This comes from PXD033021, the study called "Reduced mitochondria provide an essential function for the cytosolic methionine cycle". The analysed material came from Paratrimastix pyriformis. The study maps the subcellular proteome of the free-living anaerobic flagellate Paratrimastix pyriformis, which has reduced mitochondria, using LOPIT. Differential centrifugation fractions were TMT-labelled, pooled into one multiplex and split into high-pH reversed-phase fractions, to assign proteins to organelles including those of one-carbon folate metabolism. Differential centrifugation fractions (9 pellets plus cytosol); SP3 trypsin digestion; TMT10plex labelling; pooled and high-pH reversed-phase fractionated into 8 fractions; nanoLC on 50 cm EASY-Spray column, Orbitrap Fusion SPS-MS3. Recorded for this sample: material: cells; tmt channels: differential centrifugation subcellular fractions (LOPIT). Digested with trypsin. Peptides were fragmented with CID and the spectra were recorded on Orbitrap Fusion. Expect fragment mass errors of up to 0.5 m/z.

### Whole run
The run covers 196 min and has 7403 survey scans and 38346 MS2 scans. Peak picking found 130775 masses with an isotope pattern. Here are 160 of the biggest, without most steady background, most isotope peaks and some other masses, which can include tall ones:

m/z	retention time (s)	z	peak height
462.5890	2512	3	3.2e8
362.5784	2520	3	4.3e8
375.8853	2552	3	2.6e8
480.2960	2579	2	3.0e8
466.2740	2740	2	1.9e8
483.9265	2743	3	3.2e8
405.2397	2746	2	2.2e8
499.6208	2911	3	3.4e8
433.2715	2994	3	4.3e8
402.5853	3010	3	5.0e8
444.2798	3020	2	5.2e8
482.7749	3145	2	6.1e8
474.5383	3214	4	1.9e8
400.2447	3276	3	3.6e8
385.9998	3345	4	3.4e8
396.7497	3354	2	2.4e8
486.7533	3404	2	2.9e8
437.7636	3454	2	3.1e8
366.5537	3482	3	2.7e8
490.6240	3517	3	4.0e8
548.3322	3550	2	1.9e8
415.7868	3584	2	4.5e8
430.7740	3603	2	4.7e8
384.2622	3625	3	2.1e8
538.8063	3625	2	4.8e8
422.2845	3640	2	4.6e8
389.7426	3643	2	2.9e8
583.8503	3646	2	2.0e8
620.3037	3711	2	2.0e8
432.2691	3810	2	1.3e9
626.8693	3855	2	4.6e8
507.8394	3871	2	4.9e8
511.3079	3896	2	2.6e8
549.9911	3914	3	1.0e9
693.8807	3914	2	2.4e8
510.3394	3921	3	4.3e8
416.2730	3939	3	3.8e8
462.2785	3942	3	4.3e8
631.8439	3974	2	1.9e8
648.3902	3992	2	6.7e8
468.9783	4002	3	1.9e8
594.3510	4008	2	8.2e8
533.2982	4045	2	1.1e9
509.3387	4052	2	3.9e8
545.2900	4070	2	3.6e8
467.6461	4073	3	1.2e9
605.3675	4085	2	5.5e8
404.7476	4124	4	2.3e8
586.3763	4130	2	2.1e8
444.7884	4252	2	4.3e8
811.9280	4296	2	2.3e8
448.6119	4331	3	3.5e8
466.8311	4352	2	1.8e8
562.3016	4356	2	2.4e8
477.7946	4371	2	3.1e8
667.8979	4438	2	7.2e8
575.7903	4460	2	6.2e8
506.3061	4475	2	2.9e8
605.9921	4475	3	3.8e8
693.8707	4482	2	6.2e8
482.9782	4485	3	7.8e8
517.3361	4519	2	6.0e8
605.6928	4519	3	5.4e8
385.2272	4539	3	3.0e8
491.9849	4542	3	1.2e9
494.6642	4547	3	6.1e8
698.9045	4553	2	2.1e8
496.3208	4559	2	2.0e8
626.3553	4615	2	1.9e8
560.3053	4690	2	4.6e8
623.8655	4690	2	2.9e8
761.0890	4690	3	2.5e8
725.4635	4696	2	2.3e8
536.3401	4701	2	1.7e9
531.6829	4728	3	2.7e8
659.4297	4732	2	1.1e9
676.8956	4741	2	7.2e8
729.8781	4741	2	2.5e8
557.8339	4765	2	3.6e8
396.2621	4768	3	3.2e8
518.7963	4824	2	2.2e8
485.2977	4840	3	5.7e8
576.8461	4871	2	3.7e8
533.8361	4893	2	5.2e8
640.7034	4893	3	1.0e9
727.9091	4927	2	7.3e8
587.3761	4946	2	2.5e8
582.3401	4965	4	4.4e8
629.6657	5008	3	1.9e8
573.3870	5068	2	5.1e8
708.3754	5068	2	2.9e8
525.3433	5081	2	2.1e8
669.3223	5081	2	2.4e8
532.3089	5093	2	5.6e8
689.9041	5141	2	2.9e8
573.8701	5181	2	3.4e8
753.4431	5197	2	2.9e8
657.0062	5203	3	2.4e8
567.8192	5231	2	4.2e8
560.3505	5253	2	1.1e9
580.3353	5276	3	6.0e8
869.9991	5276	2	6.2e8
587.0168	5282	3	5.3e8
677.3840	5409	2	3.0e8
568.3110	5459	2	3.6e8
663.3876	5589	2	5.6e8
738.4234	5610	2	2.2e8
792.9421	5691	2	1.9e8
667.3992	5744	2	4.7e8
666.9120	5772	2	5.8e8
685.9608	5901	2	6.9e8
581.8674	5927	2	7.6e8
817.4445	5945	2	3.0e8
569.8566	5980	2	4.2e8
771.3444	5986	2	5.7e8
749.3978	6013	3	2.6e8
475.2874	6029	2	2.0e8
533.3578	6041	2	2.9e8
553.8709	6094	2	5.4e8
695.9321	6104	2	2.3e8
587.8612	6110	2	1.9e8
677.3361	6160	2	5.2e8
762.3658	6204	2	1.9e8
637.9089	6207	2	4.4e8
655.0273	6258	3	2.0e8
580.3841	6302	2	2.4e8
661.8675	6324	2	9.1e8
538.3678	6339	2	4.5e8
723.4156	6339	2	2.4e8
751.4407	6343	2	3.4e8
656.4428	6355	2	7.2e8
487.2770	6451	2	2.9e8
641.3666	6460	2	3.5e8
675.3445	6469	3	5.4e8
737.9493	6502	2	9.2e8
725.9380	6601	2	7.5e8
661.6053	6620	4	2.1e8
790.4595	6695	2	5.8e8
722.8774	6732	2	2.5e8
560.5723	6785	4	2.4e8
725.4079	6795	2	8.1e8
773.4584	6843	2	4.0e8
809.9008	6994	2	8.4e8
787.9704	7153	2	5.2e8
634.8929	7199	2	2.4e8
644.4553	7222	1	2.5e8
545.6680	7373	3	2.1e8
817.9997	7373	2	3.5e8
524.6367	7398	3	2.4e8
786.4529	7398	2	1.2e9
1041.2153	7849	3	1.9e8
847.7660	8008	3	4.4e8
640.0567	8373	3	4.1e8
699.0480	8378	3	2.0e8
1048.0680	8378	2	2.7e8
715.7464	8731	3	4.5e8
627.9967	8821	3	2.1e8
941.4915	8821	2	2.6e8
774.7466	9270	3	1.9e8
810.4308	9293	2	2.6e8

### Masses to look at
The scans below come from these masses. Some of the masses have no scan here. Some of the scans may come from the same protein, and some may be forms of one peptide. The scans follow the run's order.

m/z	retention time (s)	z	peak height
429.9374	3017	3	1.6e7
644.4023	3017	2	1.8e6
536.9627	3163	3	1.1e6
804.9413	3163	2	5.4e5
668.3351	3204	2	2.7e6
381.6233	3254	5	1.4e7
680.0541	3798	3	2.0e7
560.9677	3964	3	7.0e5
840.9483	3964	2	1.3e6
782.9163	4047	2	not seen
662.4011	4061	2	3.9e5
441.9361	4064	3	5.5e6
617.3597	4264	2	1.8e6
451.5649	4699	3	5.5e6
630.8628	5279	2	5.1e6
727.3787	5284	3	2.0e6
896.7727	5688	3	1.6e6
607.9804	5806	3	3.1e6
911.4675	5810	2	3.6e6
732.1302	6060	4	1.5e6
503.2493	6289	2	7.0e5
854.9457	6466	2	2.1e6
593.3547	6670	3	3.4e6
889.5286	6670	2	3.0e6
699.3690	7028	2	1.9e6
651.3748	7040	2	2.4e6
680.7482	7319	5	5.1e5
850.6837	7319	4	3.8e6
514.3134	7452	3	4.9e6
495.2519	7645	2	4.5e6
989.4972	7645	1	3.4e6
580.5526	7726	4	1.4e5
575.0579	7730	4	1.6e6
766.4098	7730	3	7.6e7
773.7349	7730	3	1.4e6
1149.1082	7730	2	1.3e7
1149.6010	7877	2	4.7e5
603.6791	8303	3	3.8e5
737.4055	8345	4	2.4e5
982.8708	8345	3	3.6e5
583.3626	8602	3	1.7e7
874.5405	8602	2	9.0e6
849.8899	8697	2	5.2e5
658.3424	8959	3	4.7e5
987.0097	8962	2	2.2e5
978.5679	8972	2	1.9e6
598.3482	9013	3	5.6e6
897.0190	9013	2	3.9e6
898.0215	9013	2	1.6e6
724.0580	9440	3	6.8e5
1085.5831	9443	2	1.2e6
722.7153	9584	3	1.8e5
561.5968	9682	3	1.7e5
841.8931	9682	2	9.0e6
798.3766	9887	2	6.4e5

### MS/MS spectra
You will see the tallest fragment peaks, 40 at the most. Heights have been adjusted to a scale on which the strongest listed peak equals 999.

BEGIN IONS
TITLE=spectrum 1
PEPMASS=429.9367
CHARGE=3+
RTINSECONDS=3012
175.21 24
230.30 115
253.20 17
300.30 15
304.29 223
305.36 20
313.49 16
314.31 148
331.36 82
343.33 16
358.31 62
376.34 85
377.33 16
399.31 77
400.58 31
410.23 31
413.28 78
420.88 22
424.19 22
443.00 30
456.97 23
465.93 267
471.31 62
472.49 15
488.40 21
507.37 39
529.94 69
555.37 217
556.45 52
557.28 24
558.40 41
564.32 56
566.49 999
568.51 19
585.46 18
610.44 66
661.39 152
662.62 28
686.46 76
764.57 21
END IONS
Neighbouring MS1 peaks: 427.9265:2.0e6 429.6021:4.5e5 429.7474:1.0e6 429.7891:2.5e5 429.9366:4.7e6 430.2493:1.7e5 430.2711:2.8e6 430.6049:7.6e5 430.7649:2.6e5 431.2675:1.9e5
Fragment matches: 314.31 = b3++, 331.36 = y4++, 376.34 = y1, 377.33 = y1 iso1, 465.93 = y6++, 471.31 = b2, 472.49 = b2 iso1, 507.37 = y2, 564.32 = y3, 610.44 = b3-NH3, 661.39 = y4
Sequence: (+229.16)-QLRPGMK(+229.16) (high, 99%)

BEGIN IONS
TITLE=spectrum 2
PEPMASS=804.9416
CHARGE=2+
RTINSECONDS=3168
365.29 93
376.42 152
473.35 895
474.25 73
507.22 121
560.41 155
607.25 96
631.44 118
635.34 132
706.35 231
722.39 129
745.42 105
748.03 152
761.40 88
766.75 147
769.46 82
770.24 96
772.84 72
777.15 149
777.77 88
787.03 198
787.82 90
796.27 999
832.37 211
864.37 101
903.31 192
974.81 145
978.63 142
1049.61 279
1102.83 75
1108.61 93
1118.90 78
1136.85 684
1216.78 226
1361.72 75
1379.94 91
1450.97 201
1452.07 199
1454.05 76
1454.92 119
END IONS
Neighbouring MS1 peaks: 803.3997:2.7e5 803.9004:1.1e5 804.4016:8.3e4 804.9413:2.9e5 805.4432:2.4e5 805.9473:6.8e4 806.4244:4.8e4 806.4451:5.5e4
Fragment matches: 365.29 = a1, 376.42 = y1, 473.35 = y2, 474.25 = y2 iso1, 507.22 = b2, 560.41 = y3, 607.25 = a3, 631.44 = y4, 635.34 = b3, 706.35 = b4, 745.42 = y5, 796.27 = parent-H2O++, 832.37 = y6, 864.37 = b6, 903.31 = y7, 974.81 = y8, 978.63 = b7, 1049.61 = b8, 1102.83 = y9, 1108.61 = a9, 1136.85 = b9, 1216.78 = y10
Sequence: (+229.16)-YNQAASNASPK(+229.16) (high, 99%)

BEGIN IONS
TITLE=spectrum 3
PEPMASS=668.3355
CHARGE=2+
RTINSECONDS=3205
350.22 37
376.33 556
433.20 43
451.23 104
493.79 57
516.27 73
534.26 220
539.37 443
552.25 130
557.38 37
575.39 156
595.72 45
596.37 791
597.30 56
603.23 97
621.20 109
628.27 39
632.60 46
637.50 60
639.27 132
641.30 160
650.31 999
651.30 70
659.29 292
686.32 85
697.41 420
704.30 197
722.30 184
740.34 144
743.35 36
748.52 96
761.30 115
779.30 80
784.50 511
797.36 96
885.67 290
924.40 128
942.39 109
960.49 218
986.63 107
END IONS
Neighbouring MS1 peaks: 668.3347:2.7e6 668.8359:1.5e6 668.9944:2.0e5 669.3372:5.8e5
Fragment matches: 350.22 = b3, 376.33 = y1, 433.20 = b4-H2O, 451.23 = b4, 493.79 = y7++, 534.26 = b5-H2O, 539.37 = y2, 552.25 = b5, 575.39 = y8++, 596.37 = y3, 597.30 = y3 iso1, 621.20 = b6-H2O, 639.27 = b6, 659.29 = parent-H2O++, 697.41 = y4, 722.30 = b7-H2O, 740.34 = b7, 779.30 = b8-H2O, 784.50 = y5, 797.36 = b8, 885.67 = y6, 942.39 = b9-H2O, 960.49 = b9, 986.63 = y7
Sequence: ADYTTSTGYK(+229.16) (high, 99%)

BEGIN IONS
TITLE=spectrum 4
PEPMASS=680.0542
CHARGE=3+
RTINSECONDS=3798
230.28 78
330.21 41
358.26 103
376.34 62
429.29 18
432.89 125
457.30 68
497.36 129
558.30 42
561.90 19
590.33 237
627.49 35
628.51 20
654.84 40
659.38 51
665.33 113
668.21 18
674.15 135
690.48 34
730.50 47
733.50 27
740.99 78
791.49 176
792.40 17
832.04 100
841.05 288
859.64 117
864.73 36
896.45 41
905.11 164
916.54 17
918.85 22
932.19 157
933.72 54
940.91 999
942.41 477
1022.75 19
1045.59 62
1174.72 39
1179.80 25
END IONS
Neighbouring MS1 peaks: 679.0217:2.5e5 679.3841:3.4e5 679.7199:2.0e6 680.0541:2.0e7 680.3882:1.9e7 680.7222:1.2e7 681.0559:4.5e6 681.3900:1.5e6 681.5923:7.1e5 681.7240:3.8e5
Fragment matches: 358.26 = b1, 376.34 = y1, 429.29 = a2, 432.89 = y3++, 457.30 = b2, 497.36 = y4++, 558.30 = b3, 590.33 = y6++, 654.84 = y7++, 659.38 = b4, 674.15 = parent-H2O+++, 690.48 = y8++, 730.50 = b5, 733.50 = y2, 740.99 = y9++, 791.49 = y10++, 832.04 = b11++ or y11-H2O++, 841.05 = y11++, 859.64 = b6, 864.73 = y3, 916.54 = b7, 1045.59 = b8, 1174.72 = b9, 1179.80 = y6
Sequence: (+229.16)-QVTTAEGEEMK(+229.16)K(+229.16) (high, 99%)

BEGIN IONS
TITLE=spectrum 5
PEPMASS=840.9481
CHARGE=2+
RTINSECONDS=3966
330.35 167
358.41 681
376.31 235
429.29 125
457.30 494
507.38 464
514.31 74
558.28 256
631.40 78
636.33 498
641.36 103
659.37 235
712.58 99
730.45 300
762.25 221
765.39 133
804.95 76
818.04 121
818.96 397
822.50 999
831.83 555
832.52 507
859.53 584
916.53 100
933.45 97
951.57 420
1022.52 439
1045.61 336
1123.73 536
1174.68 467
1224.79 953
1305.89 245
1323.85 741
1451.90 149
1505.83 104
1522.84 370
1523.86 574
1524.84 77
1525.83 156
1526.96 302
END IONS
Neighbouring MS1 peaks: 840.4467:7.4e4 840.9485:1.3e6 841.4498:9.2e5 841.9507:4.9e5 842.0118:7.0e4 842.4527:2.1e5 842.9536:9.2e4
Relative to scan 4, this peptide measures about 357.26 Da lighter. Recurring here: that scan's b3, b4, b5, b6, b7, b8, b9 and y1. Shifted by that mass: that scan's y3 to 507.38 (y2 here), y6 to 822.50 (y5 here).
Fragment matches: 330.35 = a1, 358.41 = b1 or y1-H2O, 376.31 = y1, 429.29 = a2, 457.30 = b2, 507.38 = y2, 558.28 = b3, 631.40 = a4, 636.33 = y3, 641.36 = b4-H2O, 659.37 = b4, 712.58 = b5-H2O, 730.45 = b5, 765.39 = y4, 822.50 = y5, 831.83 = parent-H2O++, 859.53 = b6, 916.53 = b7, 933.45 = y6-H2O, 951.57 = y6, 1022.52 = y7, 1045.61 = b8, 1123.73 = y8, 1174.68 = b9, 1224.79 = y9, 1305.89 = b10 or y10-H2O, 1323.85 = y10
Sequence: (+229.16)-QVTTAEGEEMK(+229.16) (high, 99%)

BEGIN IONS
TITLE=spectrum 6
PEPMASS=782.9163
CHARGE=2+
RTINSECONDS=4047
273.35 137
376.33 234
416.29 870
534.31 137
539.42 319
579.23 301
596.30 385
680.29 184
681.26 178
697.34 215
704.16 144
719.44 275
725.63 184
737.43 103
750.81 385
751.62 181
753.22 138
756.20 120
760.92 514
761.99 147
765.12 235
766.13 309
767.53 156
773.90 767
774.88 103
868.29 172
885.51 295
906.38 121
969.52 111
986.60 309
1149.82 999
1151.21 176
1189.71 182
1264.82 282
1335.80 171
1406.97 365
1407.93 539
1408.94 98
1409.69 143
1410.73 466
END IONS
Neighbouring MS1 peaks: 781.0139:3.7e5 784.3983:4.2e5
Relative to scan 3, the neutral mass is about 229.16 Da heavier. Shared peaks include that scan's y1, y2, y3, y4, y6 and y7. Moved by the same mass: scan 3's b3 to 579.23, b4 to 680.29, b6 to 868.29, b7 to 969.52, b9 to 1189.71.
Fragment matches: 273.35 = a1, 376.33 = y1, 416.29 = b2, 539.42 = y2, 579.23 = b3, 596.30 = y3, 680.29 = b4, 697.34 = y4, 767.53 = y5-NH3, 773.90 = parent-H2O++, 868.29 = b6, 885.51 = y6, 969.52 = b7, 986.60 = y7, 1149.82 = y8, 1189.71 = b9, 1264.82 = y9
Sequence: (+229.16)-ADYTTSTGYK(+229.16) (high, 99%)

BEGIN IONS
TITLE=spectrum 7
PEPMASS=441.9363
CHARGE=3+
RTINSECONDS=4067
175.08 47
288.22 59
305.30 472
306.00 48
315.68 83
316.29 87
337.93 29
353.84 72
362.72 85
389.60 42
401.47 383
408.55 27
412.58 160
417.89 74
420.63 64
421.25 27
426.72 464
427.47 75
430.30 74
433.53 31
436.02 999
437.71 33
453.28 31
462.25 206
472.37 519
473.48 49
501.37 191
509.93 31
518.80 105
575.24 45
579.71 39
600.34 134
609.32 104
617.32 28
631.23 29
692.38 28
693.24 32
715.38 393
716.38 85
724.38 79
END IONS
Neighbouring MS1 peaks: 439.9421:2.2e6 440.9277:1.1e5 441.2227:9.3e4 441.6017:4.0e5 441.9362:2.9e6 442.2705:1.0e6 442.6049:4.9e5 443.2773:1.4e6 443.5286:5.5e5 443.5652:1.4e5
Fragment matches: 175.08 = y1, 288.22 = y2, 305.30 = y5++, 362.72 = y6++, 401.47 = y3, 412.58 = y7++, 426.72 = b6++, 430.30 = b2, 436.02 = parent-H2O+++, 453.28 = b7-H2O++, 462.25 = b7++, 472.37 = y4, 473.48 = y4 iso1, 501.37 = b3, 518.80 = b8++, 600.34 = b4, 609.32 = y5, 715.38 = b5, 716.38 = b5 iso1, 724.38 = y6
Sequence: (+229.16)-TVAVDHAILR (high, 99%)

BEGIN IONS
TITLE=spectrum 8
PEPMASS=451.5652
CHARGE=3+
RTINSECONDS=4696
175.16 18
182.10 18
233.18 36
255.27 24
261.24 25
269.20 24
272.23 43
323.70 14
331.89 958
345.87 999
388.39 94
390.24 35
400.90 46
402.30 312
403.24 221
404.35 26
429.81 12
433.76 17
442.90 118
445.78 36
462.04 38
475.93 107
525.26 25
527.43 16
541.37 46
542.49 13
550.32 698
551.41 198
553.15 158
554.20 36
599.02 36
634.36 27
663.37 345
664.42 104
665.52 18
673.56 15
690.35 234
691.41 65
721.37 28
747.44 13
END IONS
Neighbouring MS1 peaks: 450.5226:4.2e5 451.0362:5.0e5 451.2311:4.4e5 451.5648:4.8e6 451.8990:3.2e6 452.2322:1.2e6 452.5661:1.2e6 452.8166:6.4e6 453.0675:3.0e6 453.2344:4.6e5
Fragment matches: 175.16 = y1, 255.27 = y2-NH3, 272.23 = y2, 331.89 = y5++, 345.87 = b3++, 390.24 = b1, 400.90 = y6++, 402.30 = b4++, 403.24 = y3, 404.35 = y3 iso1, 475.93 = b5++, 525.26 = a2, 541.37 = b6++, 550.32 = y4, 551.41 = y4 iso1, 553.15 = b2, 554.20 = b2 iso1, 663.37 = y5, 664.42 = y5 iso1, 690.35 = b3, 691.41 = b3 iso1
Sequence: (+229.16)-C(+57.02)YHLFMPR (high, 99%)

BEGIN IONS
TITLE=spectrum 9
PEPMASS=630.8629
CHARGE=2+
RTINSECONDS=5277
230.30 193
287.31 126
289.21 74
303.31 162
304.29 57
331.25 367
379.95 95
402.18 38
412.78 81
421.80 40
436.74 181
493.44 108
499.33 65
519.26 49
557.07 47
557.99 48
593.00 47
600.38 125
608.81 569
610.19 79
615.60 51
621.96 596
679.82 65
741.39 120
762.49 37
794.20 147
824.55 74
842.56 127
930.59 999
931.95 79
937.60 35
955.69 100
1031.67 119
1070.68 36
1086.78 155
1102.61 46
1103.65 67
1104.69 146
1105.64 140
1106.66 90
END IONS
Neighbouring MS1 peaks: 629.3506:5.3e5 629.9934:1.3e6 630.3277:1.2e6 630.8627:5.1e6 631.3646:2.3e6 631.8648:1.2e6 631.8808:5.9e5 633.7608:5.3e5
Fragment matches: 289.21 = y2-NH3, 303.31 = a1, 331.25 = b1, 499.33 = b3, 600.38 = a4, 621.96 = parent-H2O++, 741.39 = b5, 762.49 = y6, 824.55 = b6-H2O, 842.56 = b6, 930.59 = y8, 937.60 = b7-H2O, 955.69 = b7, 1086.78 = b8
Sequence: (+229.16)-TPAEITIMR (high, 99%)

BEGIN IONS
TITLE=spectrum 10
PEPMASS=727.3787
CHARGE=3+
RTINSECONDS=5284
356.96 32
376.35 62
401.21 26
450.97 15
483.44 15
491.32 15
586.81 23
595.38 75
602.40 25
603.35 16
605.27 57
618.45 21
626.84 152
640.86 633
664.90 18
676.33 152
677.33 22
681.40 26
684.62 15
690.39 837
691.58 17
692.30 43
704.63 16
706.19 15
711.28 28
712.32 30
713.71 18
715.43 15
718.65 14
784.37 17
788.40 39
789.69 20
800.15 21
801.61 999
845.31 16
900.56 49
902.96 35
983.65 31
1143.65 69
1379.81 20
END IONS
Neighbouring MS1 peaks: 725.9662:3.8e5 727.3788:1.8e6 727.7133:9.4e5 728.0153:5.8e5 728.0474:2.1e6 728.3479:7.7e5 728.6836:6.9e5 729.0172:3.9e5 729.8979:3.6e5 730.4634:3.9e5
Fragment matches: 376.35 = y1, 401.21 = y5++, 640.86 = b8++, 681.40 = b9-H2O++, 690.39 = b9++, 801.61 = y5, 900.56 = y6, 902.96 = b13++, 983.65 = b6, 1143.65 = b7, 1379.81 = b9
Sequence: (+229.16)-VFENYTC(+57.02)HVPVNDK(+229.16) (high, 99%)

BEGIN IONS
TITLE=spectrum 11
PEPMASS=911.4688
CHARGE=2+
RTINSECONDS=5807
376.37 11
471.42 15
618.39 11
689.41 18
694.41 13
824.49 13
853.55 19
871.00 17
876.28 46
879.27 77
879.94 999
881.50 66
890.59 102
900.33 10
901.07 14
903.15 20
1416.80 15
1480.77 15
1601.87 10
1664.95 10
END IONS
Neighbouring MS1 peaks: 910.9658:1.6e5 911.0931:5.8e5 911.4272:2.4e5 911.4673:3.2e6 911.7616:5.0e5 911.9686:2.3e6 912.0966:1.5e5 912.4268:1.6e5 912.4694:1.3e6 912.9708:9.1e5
Fragment matches: 376.37 = y1, 618.39 = b4, 689.41 = b5, 694.41 = y4
Sequence: (+229.16)-IGAFAYM(+15.99)EC(+57.02)SAK(+229.16) (fairly high, 90%)

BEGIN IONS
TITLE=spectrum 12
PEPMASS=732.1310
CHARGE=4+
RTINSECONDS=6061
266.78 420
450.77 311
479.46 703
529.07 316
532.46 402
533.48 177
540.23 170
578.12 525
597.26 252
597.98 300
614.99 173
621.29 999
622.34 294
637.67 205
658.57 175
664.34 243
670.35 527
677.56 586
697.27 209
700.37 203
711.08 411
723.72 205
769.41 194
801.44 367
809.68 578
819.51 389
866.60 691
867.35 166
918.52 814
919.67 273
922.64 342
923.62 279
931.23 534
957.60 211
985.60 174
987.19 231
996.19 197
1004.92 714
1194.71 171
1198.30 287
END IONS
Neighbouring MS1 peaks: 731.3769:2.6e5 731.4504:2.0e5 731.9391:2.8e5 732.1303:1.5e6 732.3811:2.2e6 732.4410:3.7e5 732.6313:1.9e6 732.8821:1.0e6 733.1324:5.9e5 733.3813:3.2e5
Fragment matches: 266.78 = y2++, 479.46 = y6++, 529.07 = y7++, 532.46 = y2, 533.48 = y2 iso1, 540.23 = y11+++, 578.12 = y12+++, 621.29 = b3 or y13+++, 670.35 = y14+++, 677.56 = y9++, 700.37 = b4-H2O, 769.41 = y17+++, 809.68 = y11++, 819.51 = b5, 866.60 = y12++, 867.35 = b12++, 918.52 = b6, 919.67 = b6 iso1, 931.23 = y13++, 957.60 = y6, 1004.92 = y14++, 1194.71 = b8
Sequence: (+229.16)-EYVPTVFENYTC(+57.02)HVPVNDK(+229.16)R (high, 99%)

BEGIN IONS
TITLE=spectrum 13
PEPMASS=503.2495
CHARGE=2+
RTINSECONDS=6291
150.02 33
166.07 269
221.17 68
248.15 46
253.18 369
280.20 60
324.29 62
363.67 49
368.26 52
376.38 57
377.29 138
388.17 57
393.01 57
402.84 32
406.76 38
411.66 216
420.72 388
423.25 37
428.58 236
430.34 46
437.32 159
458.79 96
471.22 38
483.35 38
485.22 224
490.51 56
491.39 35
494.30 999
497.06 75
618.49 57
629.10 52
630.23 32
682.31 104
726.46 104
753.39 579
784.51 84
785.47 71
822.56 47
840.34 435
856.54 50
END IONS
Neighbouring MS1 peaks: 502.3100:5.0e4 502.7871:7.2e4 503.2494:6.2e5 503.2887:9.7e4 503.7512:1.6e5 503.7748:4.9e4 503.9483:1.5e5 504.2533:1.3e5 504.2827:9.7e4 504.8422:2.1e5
Fragment matches: 166.07 = y1, 253.18 = y2, 324.29 = y3, 377.29 = b1, 494.30 = parent-H2O++, 682.31 = b4, 753.39 = b5, 840.34 = b6
Sequence: (+229.16)-M(+15.99)FGTASF (fairly high, 95%)

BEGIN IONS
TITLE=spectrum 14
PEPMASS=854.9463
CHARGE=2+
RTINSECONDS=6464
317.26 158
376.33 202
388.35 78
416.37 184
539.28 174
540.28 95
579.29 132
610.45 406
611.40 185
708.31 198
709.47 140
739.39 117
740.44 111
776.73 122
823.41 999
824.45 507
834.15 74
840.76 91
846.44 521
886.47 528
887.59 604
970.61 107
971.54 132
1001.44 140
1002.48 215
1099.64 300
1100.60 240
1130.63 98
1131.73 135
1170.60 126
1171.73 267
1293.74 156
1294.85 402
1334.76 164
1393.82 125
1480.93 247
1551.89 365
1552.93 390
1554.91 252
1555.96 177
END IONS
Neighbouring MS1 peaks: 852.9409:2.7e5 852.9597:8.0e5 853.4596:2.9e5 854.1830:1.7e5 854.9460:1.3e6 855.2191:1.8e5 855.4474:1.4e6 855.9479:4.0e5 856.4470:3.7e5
Fragment matches: 317.26 = b1, 376.33 = y1, 388.35 = a2, 416.37 = b2, 539.28 = y2, 579.29 = b3, 610.45 = y3, 611.40 = y3 iso1, 708.31 = b4, 739.39 = y4, 823.41 = b5, 824.45 = b5 iso1, 886.47 = y5, 970.61 = b6, 1001.44 = y6, 1099.64 = b7, 1100.60 = b7 iso1, 1130.63 = y7, 1170.60 = b8, 1293.74 = y8
Sequence: (+229.16)-SVYEDFEAYK(+229.16) (high, 99%)

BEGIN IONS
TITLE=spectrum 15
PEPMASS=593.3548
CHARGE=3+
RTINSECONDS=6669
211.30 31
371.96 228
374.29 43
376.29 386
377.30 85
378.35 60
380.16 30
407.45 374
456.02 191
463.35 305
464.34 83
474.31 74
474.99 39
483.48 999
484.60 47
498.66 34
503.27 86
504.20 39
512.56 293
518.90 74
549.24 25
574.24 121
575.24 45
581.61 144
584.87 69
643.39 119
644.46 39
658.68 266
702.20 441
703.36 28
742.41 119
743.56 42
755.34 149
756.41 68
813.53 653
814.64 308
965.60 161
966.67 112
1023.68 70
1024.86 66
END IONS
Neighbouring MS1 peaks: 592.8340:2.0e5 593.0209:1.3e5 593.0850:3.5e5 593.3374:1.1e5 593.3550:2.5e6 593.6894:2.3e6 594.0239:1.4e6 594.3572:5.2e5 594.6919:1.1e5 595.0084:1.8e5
Fragment matches: 371.96 = b5++, 376.29 = y1, 377.30 = y1 iso1, 407.45 = b6++, 456.02 = b7++, 463.35 = y2, 464.34 = y2 iso1, 474.31 = y6-H2O++, 483.48 = y6++, 503.27 = b8-H2O++, 512.56 = b8++, 518.90 = y7++, 584.87 = b9-H2O++, 643.39 = b4, 644.46 = b4 iso1, 658.68 = b10++, 702.20 = b11++, 742.41 = b5, 743.56 = b5 iso1, 755.34 = y4, 756.41 = y4 iso1, 813.53 = b6, 814.64 = b6 iso1, 965.60 = y6, 966.67 = y6 iso1, 1023.68 = b8
Sequence: (+229.16)-SLVNVAPIYESK(+229.16) (high, 99%)

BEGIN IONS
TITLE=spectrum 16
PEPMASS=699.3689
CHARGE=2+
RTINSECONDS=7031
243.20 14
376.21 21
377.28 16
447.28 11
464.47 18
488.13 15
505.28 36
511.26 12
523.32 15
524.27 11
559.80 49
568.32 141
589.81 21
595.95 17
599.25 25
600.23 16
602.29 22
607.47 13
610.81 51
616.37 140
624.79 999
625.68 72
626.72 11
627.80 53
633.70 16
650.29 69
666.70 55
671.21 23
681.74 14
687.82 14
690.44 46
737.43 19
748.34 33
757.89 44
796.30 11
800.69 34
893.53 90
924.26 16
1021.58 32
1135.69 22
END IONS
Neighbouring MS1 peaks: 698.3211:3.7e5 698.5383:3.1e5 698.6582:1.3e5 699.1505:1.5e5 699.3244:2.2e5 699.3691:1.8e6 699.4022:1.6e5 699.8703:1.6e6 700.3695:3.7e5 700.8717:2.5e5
Fragment matches: 505.28 = y4, 523.32 = a3, 650.29 = b4, 690.44 = parent-H2O++, 737.43 = b5, 748.34 = y7, 893.53 = b7, 1021.58 = b8, 1135.69 = b9
Sequence: (+229.16)-AYSVSGVQNIM (fairly high, 90%)

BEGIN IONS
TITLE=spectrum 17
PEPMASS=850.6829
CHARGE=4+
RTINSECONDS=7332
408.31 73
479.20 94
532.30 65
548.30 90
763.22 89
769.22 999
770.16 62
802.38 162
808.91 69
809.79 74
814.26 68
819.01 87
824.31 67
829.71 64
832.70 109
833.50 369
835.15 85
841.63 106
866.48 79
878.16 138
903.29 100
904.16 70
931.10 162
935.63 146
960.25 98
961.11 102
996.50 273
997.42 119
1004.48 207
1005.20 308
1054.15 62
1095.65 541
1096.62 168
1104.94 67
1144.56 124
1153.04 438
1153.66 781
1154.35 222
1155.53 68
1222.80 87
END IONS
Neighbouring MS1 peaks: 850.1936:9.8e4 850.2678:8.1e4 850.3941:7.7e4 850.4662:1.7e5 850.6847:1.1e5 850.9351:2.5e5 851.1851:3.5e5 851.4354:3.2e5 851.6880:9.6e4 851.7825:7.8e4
Compared with scan 12, this peptide measures about 474.21 Da heavier. Shared peaks include scan 12's y2, y11++, y12++, y13++, y14++ and y17+++.
Fragment matches: 532.30 = y2, 548.30 = b7++, 769.22 = y17+++, 802.38 = y18+++, 809.79 = y11++, 833.50 = b5, 835.15 = b12++, 866.48 = y12++, 931.10 = y13++, 996.50 = b6, 997.42 = b6 iso1, 1004.48 = y14++, 1054.15 = y15++, 1095.65 = b7, 1096.62 = b7 iso1, 1104.94 = y16++, 1153.04 = y17++
Sequence: (+229.16)-EFPTEYVPTVFENYTC(+57.02)HVPVNDK(+229.16)R (fairly high, 90%)

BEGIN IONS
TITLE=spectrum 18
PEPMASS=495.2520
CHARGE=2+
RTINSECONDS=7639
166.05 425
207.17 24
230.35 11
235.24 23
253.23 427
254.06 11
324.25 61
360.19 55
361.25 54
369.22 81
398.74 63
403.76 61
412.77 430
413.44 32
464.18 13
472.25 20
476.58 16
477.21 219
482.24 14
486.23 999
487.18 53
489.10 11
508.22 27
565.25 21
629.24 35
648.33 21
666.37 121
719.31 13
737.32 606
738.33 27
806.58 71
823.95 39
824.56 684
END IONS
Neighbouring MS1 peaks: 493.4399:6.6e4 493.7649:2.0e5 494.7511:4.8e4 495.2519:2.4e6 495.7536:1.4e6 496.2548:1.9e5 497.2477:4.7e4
Relative to scan 13, the neutral mass is about 16.00 Da lighter. Shared peaks include scan 13's y1, y2 and y3. Shifted by that mass: that scan's b4 to 666.37, b5 to 737.32, b6 to 824.56.
Fragment matches: 166.05 = y1, 253.23 = y2, 324.25 = y3, 464.18 = y5-H2O, 486.23 = parent-H2O++, 508.22 = b2, 565.25 = b3, 629.24 = y6, 648.33 = b4-H2O, 666.37 = b4, 719.31 = b5-H2O, 737.32 = b5, 738.33 = b5 iso1, 824.56 = b6
Sequence: (+229.16)-MFGTASF (high, 99%)

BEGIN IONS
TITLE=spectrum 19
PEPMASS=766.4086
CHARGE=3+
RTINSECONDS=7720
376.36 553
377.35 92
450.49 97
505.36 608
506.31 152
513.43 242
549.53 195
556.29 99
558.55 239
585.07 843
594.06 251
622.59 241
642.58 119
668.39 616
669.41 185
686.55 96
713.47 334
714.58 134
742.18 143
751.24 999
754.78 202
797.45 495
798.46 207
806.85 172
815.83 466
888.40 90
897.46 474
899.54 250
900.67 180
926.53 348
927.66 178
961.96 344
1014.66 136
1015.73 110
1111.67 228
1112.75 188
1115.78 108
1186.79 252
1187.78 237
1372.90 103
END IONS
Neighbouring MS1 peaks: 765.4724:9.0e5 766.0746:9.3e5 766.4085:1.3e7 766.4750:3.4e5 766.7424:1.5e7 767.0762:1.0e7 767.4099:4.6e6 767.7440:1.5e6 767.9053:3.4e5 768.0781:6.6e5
Fragment matches: 376.36 = y1, 377.35 = y1 iso1, 450.49 = b6++, 505.36 = y2, 506.31 = y2 iso1, 513.43 = b3, 549.53 = b8-H2O++, 556.29 = y7++, 558.55 = b8++, 585.07 = b9-H2O++, 594.06 = b9++, 622.59 = b10++, 642.58 = y9++, 668.39 = y3, 669.41 = y3 iso1, 686.55 = b11++, 713.47 = b5, 714.58 = b5 iso1, 742.18 = b12-H2O++, 751.24 = b12++, 797.45 = y4, 798.46 = y4 iso1, 815.83 = b13++, 899.54 = b6, 900.67 = b6 iso1, 926.53 = y5, 927.66 = y5 iso1, 961.96 = b15++, 1014.66 = b7, 1015.73 = b7 iso1, 1111.67 = y7, 1112.75 = y7 iso1, 1115.78 = b8, 1186.79 = b9, 1187.78 = b9 iso1
Sequence: (+229.16)-VAISLWDTAGQEEYEK(+229.16) (high, 99%)

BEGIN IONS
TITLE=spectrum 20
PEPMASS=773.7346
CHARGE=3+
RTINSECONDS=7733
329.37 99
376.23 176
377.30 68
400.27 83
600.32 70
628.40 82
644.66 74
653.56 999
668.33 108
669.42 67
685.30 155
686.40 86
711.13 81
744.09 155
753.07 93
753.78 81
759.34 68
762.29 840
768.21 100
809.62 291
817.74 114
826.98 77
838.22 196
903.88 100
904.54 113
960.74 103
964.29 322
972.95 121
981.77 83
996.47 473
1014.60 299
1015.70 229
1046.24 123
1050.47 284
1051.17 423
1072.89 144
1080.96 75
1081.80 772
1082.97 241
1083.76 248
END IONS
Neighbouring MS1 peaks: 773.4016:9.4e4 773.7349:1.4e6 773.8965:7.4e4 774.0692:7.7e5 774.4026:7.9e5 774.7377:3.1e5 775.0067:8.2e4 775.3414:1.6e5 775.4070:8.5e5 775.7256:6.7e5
Relative to scan 19, the neutral mass is about 21.98 Da heavier. Recurring here: scan 19's b7, y1 and y3. Shifted by that mass, divided by the ion's charge: that scan's b12++ to 762.29, b15++ to 972.95, y9++ to 653.56.
Fragment matches: 329.37 = b1, 376.23 = y1, 400.27 = b2, 600.32 = b4, 653.56 = y9++, 668.33 = y3, 711.13 = y10++, 753.07 = b12-H2O++, 762.29 = b12++, 903.88 = y13++, 960.74 = y14++, 972.95 = b15++, 996.47 = y15++ or b7-H2O, 1014.60 = b7, 1015.70 = b7 iso1
Sequence: (+229.16)-VAISLWDTAGQEEYEK(+229.16), carrying a sodium ion in place of a proton (+21.982 Da) at an undetermined site (fairly high, 90%)

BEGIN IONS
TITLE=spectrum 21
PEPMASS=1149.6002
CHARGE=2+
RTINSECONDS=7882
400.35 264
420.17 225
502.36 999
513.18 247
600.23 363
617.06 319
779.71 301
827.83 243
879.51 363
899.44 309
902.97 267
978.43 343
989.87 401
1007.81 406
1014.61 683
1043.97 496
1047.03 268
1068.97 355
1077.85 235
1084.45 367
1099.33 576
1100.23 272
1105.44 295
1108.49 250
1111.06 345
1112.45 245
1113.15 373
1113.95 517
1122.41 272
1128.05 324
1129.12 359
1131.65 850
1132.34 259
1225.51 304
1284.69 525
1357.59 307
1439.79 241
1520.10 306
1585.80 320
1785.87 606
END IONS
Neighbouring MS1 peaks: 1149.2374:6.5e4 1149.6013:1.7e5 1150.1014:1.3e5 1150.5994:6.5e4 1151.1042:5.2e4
Relative to scan 19, the neutral mass is about 0.98 Da heavier. Recurring here: scan 19's b3, b6 and b7.
Fragment matches: 400.35 = b2, 513.18 = b3, 600.23 = b4, 899.44 = b6, 1014.61 = b7, 1112.45 = y7, 1284.69 = y9, 1585.80 = y11, 1785.87 = y13
Sequence: (+229.16)-VAISLWDTAGQ(+0.98)EEYEK(+229.16) (medium, 70%)

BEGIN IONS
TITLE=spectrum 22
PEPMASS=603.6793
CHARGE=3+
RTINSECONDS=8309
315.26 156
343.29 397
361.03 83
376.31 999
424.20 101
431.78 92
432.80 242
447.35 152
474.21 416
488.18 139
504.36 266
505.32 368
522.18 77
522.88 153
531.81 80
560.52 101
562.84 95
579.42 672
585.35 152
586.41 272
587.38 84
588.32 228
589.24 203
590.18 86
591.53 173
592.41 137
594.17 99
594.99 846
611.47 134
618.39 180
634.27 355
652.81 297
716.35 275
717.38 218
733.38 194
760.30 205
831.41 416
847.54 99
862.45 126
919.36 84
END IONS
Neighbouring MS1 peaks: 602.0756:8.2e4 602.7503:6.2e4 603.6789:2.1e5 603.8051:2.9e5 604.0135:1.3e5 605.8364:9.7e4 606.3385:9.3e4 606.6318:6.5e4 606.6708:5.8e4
Fragment matches: 376.31 = y1, 431.78 = b5++, 474.21 = y6++, 488.18 = b6++ or y2-NH3, 505.32 = y2, 522.88 = b7-H2O++, 531.81 = b7++, 579.42 = b8-H2O++, 588.32 = b8++, 634.27 = y3, 652.81 = b9++, 862.45 = b5
Sequence: (+229.16)-VWM(+15.99)TVLSLEEK(+229.16) (fairly high, 90%)

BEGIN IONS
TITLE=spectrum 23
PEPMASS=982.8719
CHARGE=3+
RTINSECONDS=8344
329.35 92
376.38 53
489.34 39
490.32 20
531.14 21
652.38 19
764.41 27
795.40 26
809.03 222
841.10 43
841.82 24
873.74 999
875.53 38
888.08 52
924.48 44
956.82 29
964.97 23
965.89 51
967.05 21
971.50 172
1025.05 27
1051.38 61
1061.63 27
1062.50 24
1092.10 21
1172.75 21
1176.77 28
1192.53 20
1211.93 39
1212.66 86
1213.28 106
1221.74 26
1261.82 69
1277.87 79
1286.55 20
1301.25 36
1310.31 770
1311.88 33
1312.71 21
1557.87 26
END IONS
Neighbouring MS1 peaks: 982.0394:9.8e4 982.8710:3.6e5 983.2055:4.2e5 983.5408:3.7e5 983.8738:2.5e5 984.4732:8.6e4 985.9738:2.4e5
Fragment matches: 329.35 = b1, 376.38 = y1, 489.34 = y2, 764.41 = y4, 809.03 = y20+++, 873.74 = y22+++, 888.08 = y13++, 924.48 = y5, 1051.38 = y17++, 1061.63 = y6, 1092.10 = b19++, 1172.75 = b10, 1176.77 = y7, 1212.66 = y20++, 1286.55 = b22++
Sequence: (+229.16)-VPPPPEPAGTPFLAAVDHC(+57.02)FQLK(+229.16) (high, 99%)

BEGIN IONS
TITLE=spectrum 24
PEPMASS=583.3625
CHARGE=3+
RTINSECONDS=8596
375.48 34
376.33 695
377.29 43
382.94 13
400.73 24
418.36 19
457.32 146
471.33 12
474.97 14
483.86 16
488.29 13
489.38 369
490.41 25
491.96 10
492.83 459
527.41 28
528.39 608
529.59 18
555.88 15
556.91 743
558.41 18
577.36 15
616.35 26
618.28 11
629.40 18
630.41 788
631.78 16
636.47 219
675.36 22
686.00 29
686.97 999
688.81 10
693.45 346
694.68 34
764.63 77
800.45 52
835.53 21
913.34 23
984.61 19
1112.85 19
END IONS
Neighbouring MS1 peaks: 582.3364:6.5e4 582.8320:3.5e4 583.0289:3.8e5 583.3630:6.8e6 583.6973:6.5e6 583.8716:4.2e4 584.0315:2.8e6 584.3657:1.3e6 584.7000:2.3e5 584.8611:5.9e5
Fragment matches: 376.33 = y1, 377.29 = y1 iso1, 400.73 = b6++, 457.32 = b7++, 489.38 = y2, 490.41 = y2 iso1, 492.83 = b8++, 528.39 = b9++, 556.91 = b10++, 630.41 = b4 or b11++, 636.47 = y3, 675.36 = y4-H2O, 686.97 = b12++, 693.45 = y4, 764.63 = y5, 800.45 = b6, 835.53 = y6, 984.61 = b8
Sequence: (+229.16)-VTAEGLLAAGFLK(+229.16) (high, 99%)

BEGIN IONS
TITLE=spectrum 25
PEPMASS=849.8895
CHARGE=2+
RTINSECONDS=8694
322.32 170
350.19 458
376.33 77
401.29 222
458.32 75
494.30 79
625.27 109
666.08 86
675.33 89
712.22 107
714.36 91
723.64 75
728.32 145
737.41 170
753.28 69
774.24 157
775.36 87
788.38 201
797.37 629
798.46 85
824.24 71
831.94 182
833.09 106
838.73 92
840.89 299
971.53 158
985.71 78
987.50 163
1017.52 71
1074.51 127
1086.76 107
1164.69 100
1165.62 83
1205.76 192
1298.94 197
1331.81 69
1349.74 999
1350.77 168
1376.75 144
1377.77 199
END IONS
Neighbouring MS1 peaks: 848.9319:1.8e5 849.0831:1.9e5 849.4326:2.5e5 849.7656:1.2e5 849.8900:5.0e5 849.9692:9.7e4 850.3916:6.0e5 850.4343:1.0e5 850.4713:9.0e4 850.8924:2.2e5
Fragment matches: 350.19 = y3, 494.30 = y5, 625.27 = y6, 712.22 = y7, 753.28 = b5, 840.89 = parent-H2O++, 987.50 = b7, 1017.52 = y10, 1074.51 = b8, 1205.76 = b9, 1331.81 = b11-H2O, 1349.74 = b11, 1350.77 = b11 iso1
Sequence: (+229.16)-M(+15.99)FGTASFSMGSPFS (medium, 80%); else (+229.16)-MFGTASFSM(+15.99)GSPFS (very low, 10%)

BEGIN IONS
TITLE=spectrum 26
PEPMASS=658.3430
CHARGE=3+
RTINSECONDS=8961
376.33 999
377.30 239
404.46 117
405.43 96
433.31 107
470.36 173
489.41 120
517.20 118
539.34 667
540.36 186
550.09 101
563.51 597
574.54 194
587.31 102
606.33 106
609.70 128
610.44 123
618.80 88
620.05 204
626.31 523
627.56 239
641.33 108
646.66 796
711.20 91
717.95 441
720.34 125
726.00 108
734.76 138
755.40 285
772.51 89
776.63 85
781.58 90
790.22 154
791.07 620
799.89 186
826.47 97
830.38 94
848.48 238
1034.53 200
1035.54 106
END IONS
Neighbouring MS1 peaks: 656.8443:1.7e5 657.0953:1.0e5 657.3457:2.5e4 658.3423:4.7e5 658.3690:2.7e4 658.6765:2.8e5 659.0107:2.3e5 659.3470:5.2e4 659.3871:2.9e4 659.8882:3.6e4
Fragment matches: 376.33 = y1, 377.30 = y1 iso1, 470.36 = y6++, 539.34 = y2, 540.36 = y2 iso1, 563.51 = y7++, 574.54 = b9++, 620.05 = y8++, 626.31 = y3, 717.95 = b12++, 755.40 = y4, 776.63 = y11++, 826.47 = y5, 830.38 = b7-H2O, 848.48 = b7, 1034.53 = b8, 1035.54 = b8 iso1
Sequence: EYELEALWLAESYK(+229.16) (high, 99%)

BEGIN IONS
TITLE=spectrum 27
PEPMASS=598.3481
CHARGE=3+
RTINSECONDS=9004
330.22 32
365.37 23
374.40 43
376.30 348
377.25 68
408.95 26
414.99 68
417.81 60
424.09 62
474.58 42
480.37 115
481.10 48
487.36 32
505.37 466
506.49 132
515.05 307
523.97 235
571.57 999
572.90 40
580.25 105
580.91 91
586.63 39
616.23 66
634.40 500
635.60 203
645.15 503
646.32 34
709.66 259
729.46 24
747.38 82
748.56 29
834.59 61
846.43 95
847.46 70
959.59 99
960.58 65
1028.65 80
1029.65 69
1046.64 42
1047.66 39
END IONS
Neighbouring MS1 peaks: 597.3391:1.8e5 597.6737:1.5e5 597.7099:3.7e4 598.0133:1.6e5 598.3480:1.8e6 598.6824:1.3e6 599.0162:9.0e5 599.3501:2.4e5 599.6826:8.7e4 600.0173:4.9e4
Relative to scan 22, this peptide measures about 15.99 Da lighter. Recurring here: that scan's y1, y2, y3 and y6++. Moved by the same mass, divided by the ion's charge: that scan's b5 to 846.43, b8++ to 580.25, b9++ to 645.15.
Fragment matches: 376.30 = y1, 377.25 = y1 iso1, 417.81 = y5++, 474.58 = y6++, 480.37 = b6++, 505.37 = y2, 506.49 = y2 iso1, 515.05 = b7-H2O++ or y7-H2O++, 523.97 = y7++ or b7++, 571.57 = b8-H2O++, 580.25 = b8++, 634.40 = y3, 635.60 = y3 iso1, 645.15 = b9++, 709.66 = b10++, 747.38 = b4 or y4, 834.59 = y5, 846.43 = b5, 959.59 = b6, 960.58 = b6 iso1, 1028.65 = b7-H2O or y7-H2O
Sequence: (+229.16)-VWMTVLSLEEK(+229.16) (high, 99%)

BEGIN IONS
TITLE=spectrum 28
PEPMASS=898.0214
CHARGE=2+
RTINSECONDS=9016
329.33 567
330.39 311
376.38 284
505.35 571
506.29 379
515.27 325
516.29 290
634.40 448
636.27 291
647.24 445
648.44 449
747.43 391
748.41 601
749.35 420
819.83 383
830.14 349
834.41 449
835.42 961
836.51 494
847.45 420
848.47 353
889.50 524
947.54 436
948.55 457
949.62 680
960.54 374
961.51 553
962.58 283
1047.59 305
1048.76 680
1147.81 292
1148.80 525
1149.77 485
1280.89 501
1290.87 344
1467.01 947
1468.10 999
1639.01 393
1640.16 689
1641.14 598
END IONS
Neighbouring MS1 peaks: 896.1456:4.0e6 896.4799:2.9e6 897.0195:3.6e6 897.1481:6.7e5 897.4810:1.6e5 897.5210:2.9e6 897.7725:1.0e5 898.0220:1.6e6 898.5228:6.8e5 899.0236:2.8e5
Fragment matches: 329.33 = b1, 376.38 = y1, 505.35 = y2, 515.27 = b2, 634.40 = y3, 747.43 = y4 or b4, 834.41 = y5, 947.54 = y6, 1147.81 = y8
Sequence: (+229.16)-VWMTVLSLEEK(+229.16) with an M+2 precursor (fairly high, 90%)

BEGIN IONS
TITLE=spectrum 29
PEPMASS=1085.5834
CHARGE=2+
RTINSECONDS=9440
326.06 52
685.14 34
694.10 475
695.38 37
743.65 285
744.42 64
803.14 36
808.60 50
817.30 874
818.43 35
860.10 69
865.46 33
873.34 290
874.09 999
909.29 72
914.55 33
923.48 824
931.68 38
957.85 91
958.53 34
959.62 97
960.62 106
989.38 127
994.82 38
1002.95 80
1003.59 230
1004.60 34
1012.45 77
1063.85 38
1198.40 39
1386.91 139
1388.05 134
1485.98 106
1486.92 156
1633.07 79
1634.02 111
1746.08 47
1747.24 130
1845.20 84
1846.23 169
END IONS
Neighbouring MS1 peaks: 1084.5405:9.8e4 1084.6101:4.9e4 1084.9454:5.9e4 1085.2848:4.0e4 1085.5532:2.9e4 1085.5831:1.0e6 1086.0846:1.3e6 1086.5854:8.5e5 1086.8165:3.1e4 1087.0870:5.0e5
Fragment matches: 694.10 = b10++, 743.65 = b11++, 817.30 = b12++, 914.55 = y15++, 923.48 = b14++, 931.68 = a6, 959.62 = b6, 1386.91 = b10, 1388.05 = b10 iso1, 1485.98 = b11, 1633.07 = b12, 1746.08 = b13, 1845.20 = b14
Sequence: (+229.16)-LRPLSYPNTDVFLVC(+57.02)F (high, 99%)

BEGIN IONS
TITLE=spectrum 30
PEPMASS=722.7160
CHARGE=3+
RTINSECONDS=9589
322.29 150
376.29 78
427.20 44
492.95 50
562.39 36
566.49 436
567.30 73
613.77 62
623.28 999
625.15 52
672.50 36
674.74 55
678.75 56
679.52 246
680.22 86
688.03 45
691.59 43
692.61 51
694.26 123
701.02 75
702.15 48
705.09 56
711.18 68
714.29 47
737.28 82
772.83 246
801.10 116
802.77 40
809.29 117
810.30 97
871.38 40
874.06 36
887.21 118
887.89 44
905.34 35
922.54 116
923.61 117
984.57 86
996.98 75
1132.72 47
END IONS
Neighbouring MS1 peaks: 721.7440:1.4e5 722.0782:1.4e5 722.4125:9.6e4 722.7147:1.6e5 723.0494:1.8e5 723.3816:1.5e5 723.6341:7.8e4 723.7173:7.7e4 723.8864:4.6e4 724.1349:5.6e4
Fragment matches: 322.29 = y2, 566.49 = b8++ or y4, 623.28 = y5, 679.52 = b10++, 694.26 = y6, 737.28 = b11++, 772.83 = b12++, 801.10 = b13++, 809.29 = y7, 871.38 = b6, 922.54 = y8, 984.57 = b7
Sequence: (+229.16)-VLNEGELFLLDAGN(+0.98)EFR (medium, 70%)

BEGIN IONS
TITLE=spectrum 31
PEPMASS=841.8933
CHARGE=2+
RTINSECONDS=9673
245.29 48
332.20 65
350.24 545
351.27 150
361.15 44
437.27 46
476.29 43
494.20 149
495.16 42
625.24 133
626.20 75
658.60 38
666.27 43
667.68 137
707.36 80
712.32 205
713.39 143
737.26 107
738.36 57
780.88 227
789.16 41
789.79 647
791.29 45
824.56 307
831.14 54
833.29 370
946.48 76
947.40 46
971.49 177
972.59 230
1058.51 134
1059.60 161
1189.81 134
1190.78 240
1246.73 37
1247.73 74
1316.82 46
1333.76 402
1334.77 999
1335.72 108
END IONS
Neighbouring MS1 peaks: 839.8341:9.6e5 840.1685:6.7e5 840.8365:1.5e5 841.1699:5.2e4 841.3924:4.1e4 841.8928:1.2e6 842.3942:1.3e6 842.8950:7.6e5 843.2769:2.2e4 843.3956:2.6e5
Relative to scan 18, this peptide measures about 693.28 Da heavier. Shared peaks include scan 18's b4, b5 and b6. Moved by the same mass: that scan's y2 to 946.48 (y9 here).
Fragment matches: 332.20 = y3-H2O, 350.24 = y3, 351.27 = y3 iso1, 361.15 = b1, 437.27 = y4, 476.29 = y5-H2O, 494.20 = y5, 495.16 = y5 iso1, 625.24 = y6, 666.27 = b4, 712.32 = y7, 737.26 = b5, 738.36 = b5 iso1, 824.56 = b6, 833.29 = parent-H2O++, 946.48 = y9, 947.40 = y9 iso1, 971.49 = b7, 1058.51 = b8, 1246.73 = b10, 1333.76 = b11
Sequence: (+229.16)-MFGTASFSMGSPFS (high, 99%)

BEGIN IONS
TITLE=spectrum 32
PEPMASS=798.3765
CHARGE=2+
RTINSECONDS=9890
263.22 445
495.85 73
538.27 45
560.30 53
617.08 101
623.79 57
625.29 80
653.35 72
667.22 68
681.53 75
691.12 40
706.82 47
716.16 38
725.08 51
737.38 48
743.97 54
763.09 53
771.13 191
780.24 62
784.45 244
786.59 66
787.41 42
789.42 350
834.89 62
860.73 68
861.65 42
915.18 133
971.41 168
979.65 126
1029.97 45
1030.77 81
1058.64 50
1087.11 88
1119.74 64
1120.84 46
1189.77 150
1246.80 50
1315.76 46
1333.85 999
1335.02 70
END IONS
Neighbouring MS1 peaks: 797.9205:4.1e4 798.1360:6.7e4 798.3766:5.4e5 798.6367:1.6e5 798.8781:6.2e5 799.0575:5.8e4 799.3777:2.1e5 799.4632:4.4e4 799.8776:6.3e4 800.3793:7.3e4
Compared with scan 31, the neutral mass is about 87.03 Da lighter. Recurring here: scan 31's b5, b7, b8, b10 and b11. Shifted by that mass: that scan's y3 to 263.22 (y2 here), y6 to 538.27 (y5 here), y7 to 625.29 (y6 here).
Fragment matches: 263.22 = y2, 538.27 = y5, 625.29 = y6, 737.38 = b5, 789.42 = parent-H2O++, 971.41 = b7, 1058.64 = b8, 1189.77 = b9, 1246.80 = b10, 1315.76 = b11-H2O, 1333.85 = b11, 1335.02 = b11 iso1
Sequence: (+229.16)-MFGTASFSMGSPF (high, 99%)

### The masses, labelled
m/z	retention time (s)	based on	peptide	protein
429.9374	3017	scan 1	(+229.16)-QLRPGMK(+229.16)	Xaa-Pro dipeptidase (A0ABQ8V168)
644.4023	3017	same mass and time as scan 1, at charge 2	(+229.16)-QLRPGMK(+229.16)	Xaa-Pro dipeptidase (A0ABQ8V168)
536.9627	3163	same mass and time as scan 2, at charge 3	(+229.16)-YNQAASNASPK(+229.16)	Uncharacterized protein (A0ABQ8UEA1)
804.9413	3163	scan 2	(+229.16)-YNQAASNASPK(+229.16)	Uncharacterized protein (A0ABQ8UEA1)
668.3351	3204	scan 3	ADYTTSTGYK(+229.16)	Uncharacterized protein (A0ABQ8UEA1)
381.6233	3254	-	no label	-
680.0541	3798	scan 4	(+229.16)-QVTTAEGEEMK(+229.16)K(+229.16)	Rho-related protein racB (A0ABQ8UFD9)
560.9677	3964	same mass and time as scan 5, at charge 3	(+229.16)-QVTTAEGEEMK(+229.16)	Rho-related protein racB (A0ABQ8UFD9)
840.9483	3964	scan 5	(+229.16)-QVTTAEGEEMK(+229.16)	Rho-related protein racB (A0ABQ8UFD9)
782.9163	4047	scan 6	(+229.16)-ADYTTSTGYK(+229.16)	Uncharacterized protein (A0ABQ8UEA1)
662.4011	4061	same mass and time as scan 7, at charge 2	(+229.16)-TVAVDHAILR	Xaa-Pro dipeptidase (A0ABQ8V168)
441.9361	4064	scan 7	(+229.16)-TVAVDHAILR	Xaa-Pro dipeptidase (A0ABQ8V168)
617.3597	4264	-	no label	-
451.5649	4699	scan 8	(+229.16)-C(+57.02)YHLFMPR	Xaa-Pro dipeptidase (A0ABQ8V168)
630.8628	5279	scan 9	(+229.16)-TPAEITIMR	Xaa-Pro dipeptidase (A0ABQ8V168)
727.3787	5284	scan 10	(+229.16)-VFENYTC(+57.02)HVPVNDK(+229.16)	Rho-related protein racB (A0ABQ8UFD9)
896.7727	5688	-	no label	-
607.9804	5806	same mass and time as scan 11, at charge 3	(+229.16)-IGAFAYM(+15.99)EC(+57.02)SAK(+229.16)	Rho-related protein racB (A0ABQ8UFD9)
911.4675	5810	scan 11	(+229.16)-IGAFAYM(+15.99)EC(+57.02)SAK(+229.16)	Rho-related protein racB (A0ABQ8UFD9)
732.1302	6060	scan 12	(+229.16)-EYVPTVFENYTC(+57.02)HVPVNDK(+229.16)R	Rho-related protein racB (A0ABQ8UFD9)
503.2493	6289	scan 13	(+229.16)-M(+15.99)FGTASF	Uncharacterized protein (A0ABQ8UEA1)
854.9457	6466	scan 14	(+229.16)-SVYEDFEAYK(+229.16)	Cathepsin B (A0ABQ8UM78)
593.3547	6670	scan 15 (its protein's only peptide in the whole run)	(+229.16)-SLVNVAPIYESK(+229.16)	Uncharacterized protein (A0ABQ8UAL5) (rests on one peptide)
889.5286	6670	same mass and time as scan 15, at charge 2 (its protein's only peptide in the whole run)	(+229.16)-SLVNVAPIYESK(+229.16)	Uncharacterized protein (A0ABQ8UAL5) (rests on one peptide)
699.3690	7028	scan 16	(+229.16)-AYSVSGVQNIM	Cathepsin B (A0ABQ8UM78)
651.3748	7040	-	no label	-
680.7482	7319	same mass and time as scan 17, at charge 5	(+229.16)-EFPTEYVPTVFENYTC(+57.02)HVPVNDK(+229.16)R	Rho-related protein racB (A0ABQ8UFD9)
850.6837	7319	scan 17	(+229.16)-EFPTEYVPTVFENYTC(+57.02)HVPVNDK(+229.16)R	Rho-related protein racB (A0ABQ8UFD9)
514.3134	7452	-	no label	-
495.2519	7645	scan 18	(+229.16)-MFGTASF	Uncharacterized protein (A0ABQ8UEA1)
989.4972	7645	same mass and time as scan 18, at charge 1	(+229.16)-MFGTASF	Uncharacterized protein (A0ABQ8UEA1)
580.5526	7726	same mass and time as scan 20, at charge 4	(+229.16)-VAISLWDTAGQEEYEK(+229.16) with a sodium ion in place of a proton (+21.982 Da); the site is not settled	Rho-related protein racB (A0ABQ8UFD9)
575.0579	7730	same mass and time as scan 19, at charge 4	(+229.16)-VAISLWDTAGQEEYEK(+229.16)	Rho-related protein racB (A0ABQ8UFD9)
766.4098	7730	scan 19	(+229.16)-VAISLWDTAGQEEYEK(+229.16)	Rho-related protein racB (A0ABQ8UFD9)
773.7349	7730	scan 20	(+229.16)-VAISLWDTAGQEEYEK(+229.16), carrying a sodium ion in place of a proton (+21.982 Da) at an undetermined site	Rho-related protein racB (A0ABQ8UFD9)
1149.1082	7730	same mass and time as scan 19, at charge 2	(+229.16)-VAISLWDTAGQEEYEK(+229.16)	Rho-related protein racB (A0ABQ8UFD9)
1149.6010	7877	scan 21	(+229.16)-VAISLWDTAGQ(+0.98)EEYEK(+229.16) (uncertain)	Rho-related protein racB (A0ABQ8UFD9), if the peptide is right
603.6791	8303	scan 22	(+229.16)-VWM(+15.99)TVLSLEEK(+229.16)	Xaa-Pro dipeptidase (A0ABQ8V168)
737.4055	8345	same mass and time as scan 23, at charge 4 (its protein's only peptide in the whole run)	(+229.16)-VPPPPEPAGTPFLAAVDHC(+57.02)FQLK(+229.16)	Selenocysteine-specific elongation factor (A0ABQ8UAG7) (rests on one peptide)
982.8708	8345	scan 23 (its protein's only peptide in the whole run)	(+229.16)-VPPPPEPAGTPFLAAVDHC(+57.02)FQLK(+229.16)	Selenocysteine-specific elongation factor (A0ABQ8UAG7) (rests on one peptide)
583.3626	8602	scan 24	(+229.16)-VTAEGLLAAGFLK(+229.16)	Xaa-Pro dipeptidase (A0ABQ8V168)
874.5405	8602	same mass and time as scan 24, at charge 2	(+229.16)-VTAEGLLAAGFLK(+229.16)	Xaa-Pro dipeptidase (A0ABQ8V168)
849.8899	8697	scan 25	(+229.16)-M(+15.99)FGTASFSMGSPFS (site uncertain)	Uncharacterized protein (A0ABQ8UEA1)
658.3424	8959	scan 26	EYELEALWLAESYK(+229.16)	Xaa-Pro dipeptidase (A0ABQ8V168)
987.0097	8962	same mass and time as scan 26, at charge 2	EYELEALWLAESYK(+229.16)	Xaa-Pro dipeptidase (A0ABQ8V168)
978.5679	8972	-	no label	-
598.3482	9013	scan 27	(+229.16)-VWMTVLSLEEK(+229.16)	Xaa-Pro dipeptidase (A0ABQ8V168)
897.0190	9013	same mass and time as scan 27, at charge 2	(+229.16)-VWMTVLSLEEK(+229.16)	Xaa-Pro dipeptidase (A0ABQ8V168)
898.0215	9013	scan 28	(+229.16)-VWMTVLSLEEK(+229.16) with an M+2 precursor	Xaa-Pro dipeptidase (A0ABQ8V168)
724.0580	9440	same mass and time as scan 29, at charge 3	(+229.16)-LRPLSYPNTDVFLVC(+57.02)F	Rho-related protein racB (A0ABQ8UFD9)
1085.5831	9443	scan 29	(+229.16)-LRPLSYPNTDVFLVC(+57.02)F	Rho-related protein racB (A0ABQ8UFD9)
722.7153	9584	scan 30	(+229.16)-VLNEGELFLLDAGN(+0.98)EFR (uncertain)	Xaa-Pro dipeptidase (A0ABQ8V168), if the peptide is right
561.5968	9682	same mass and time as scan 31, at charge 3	(+229.16)-MFGTASFSMGSPFS	Uncharacterized protein (A0ABQ8UEA1)
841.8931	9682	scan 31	(+229.16)-MFGTASFSMGSPFS	Uncharacterized protein (A0ABQ8UEA1)
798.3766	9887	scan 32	(+229.16)-MFGTASFSMGSPF	Uncharacterized protein (A0ABQ8UEA1)

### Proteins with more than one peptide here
- Scans 1, 7, 8, 9, 22, 24, 26, 27 and 28: 7 peptides of Xaa-Pro dipeptidase (PAPYR_15, A0ABQ8V168). These scans cover residues 98-105, 112-122, 173-182, 193-201, 217-237 and 339-351 of its 488 residues. Scan 30 may belong here too.
- Scans 2, 3, 6, 13, 18, 25, 31 and 32: 5 peptides of Uncharacterized protein (PAPYR_6931, A0ABQ8UEA1). These scans cover residues 205-218 and 236-256 of its 289 residues.
- Scans 4, 5, 10, 11, 12, 17, 19, 20 and 29: 8 peptides of Rho-related protein racB (PAPYR_7074, A0ABQ8UFD9). These scans cover residues 30-85, 126-137 and 139-150 of its 181 residues. Scan 21 may belong here too.
- Scans 14 and 16: 2 peptides of Cathepsin B (PAPYR_4682, A0ABQ8UM78). These scans cover residues 237-247 and 261-270 of its 338 residues.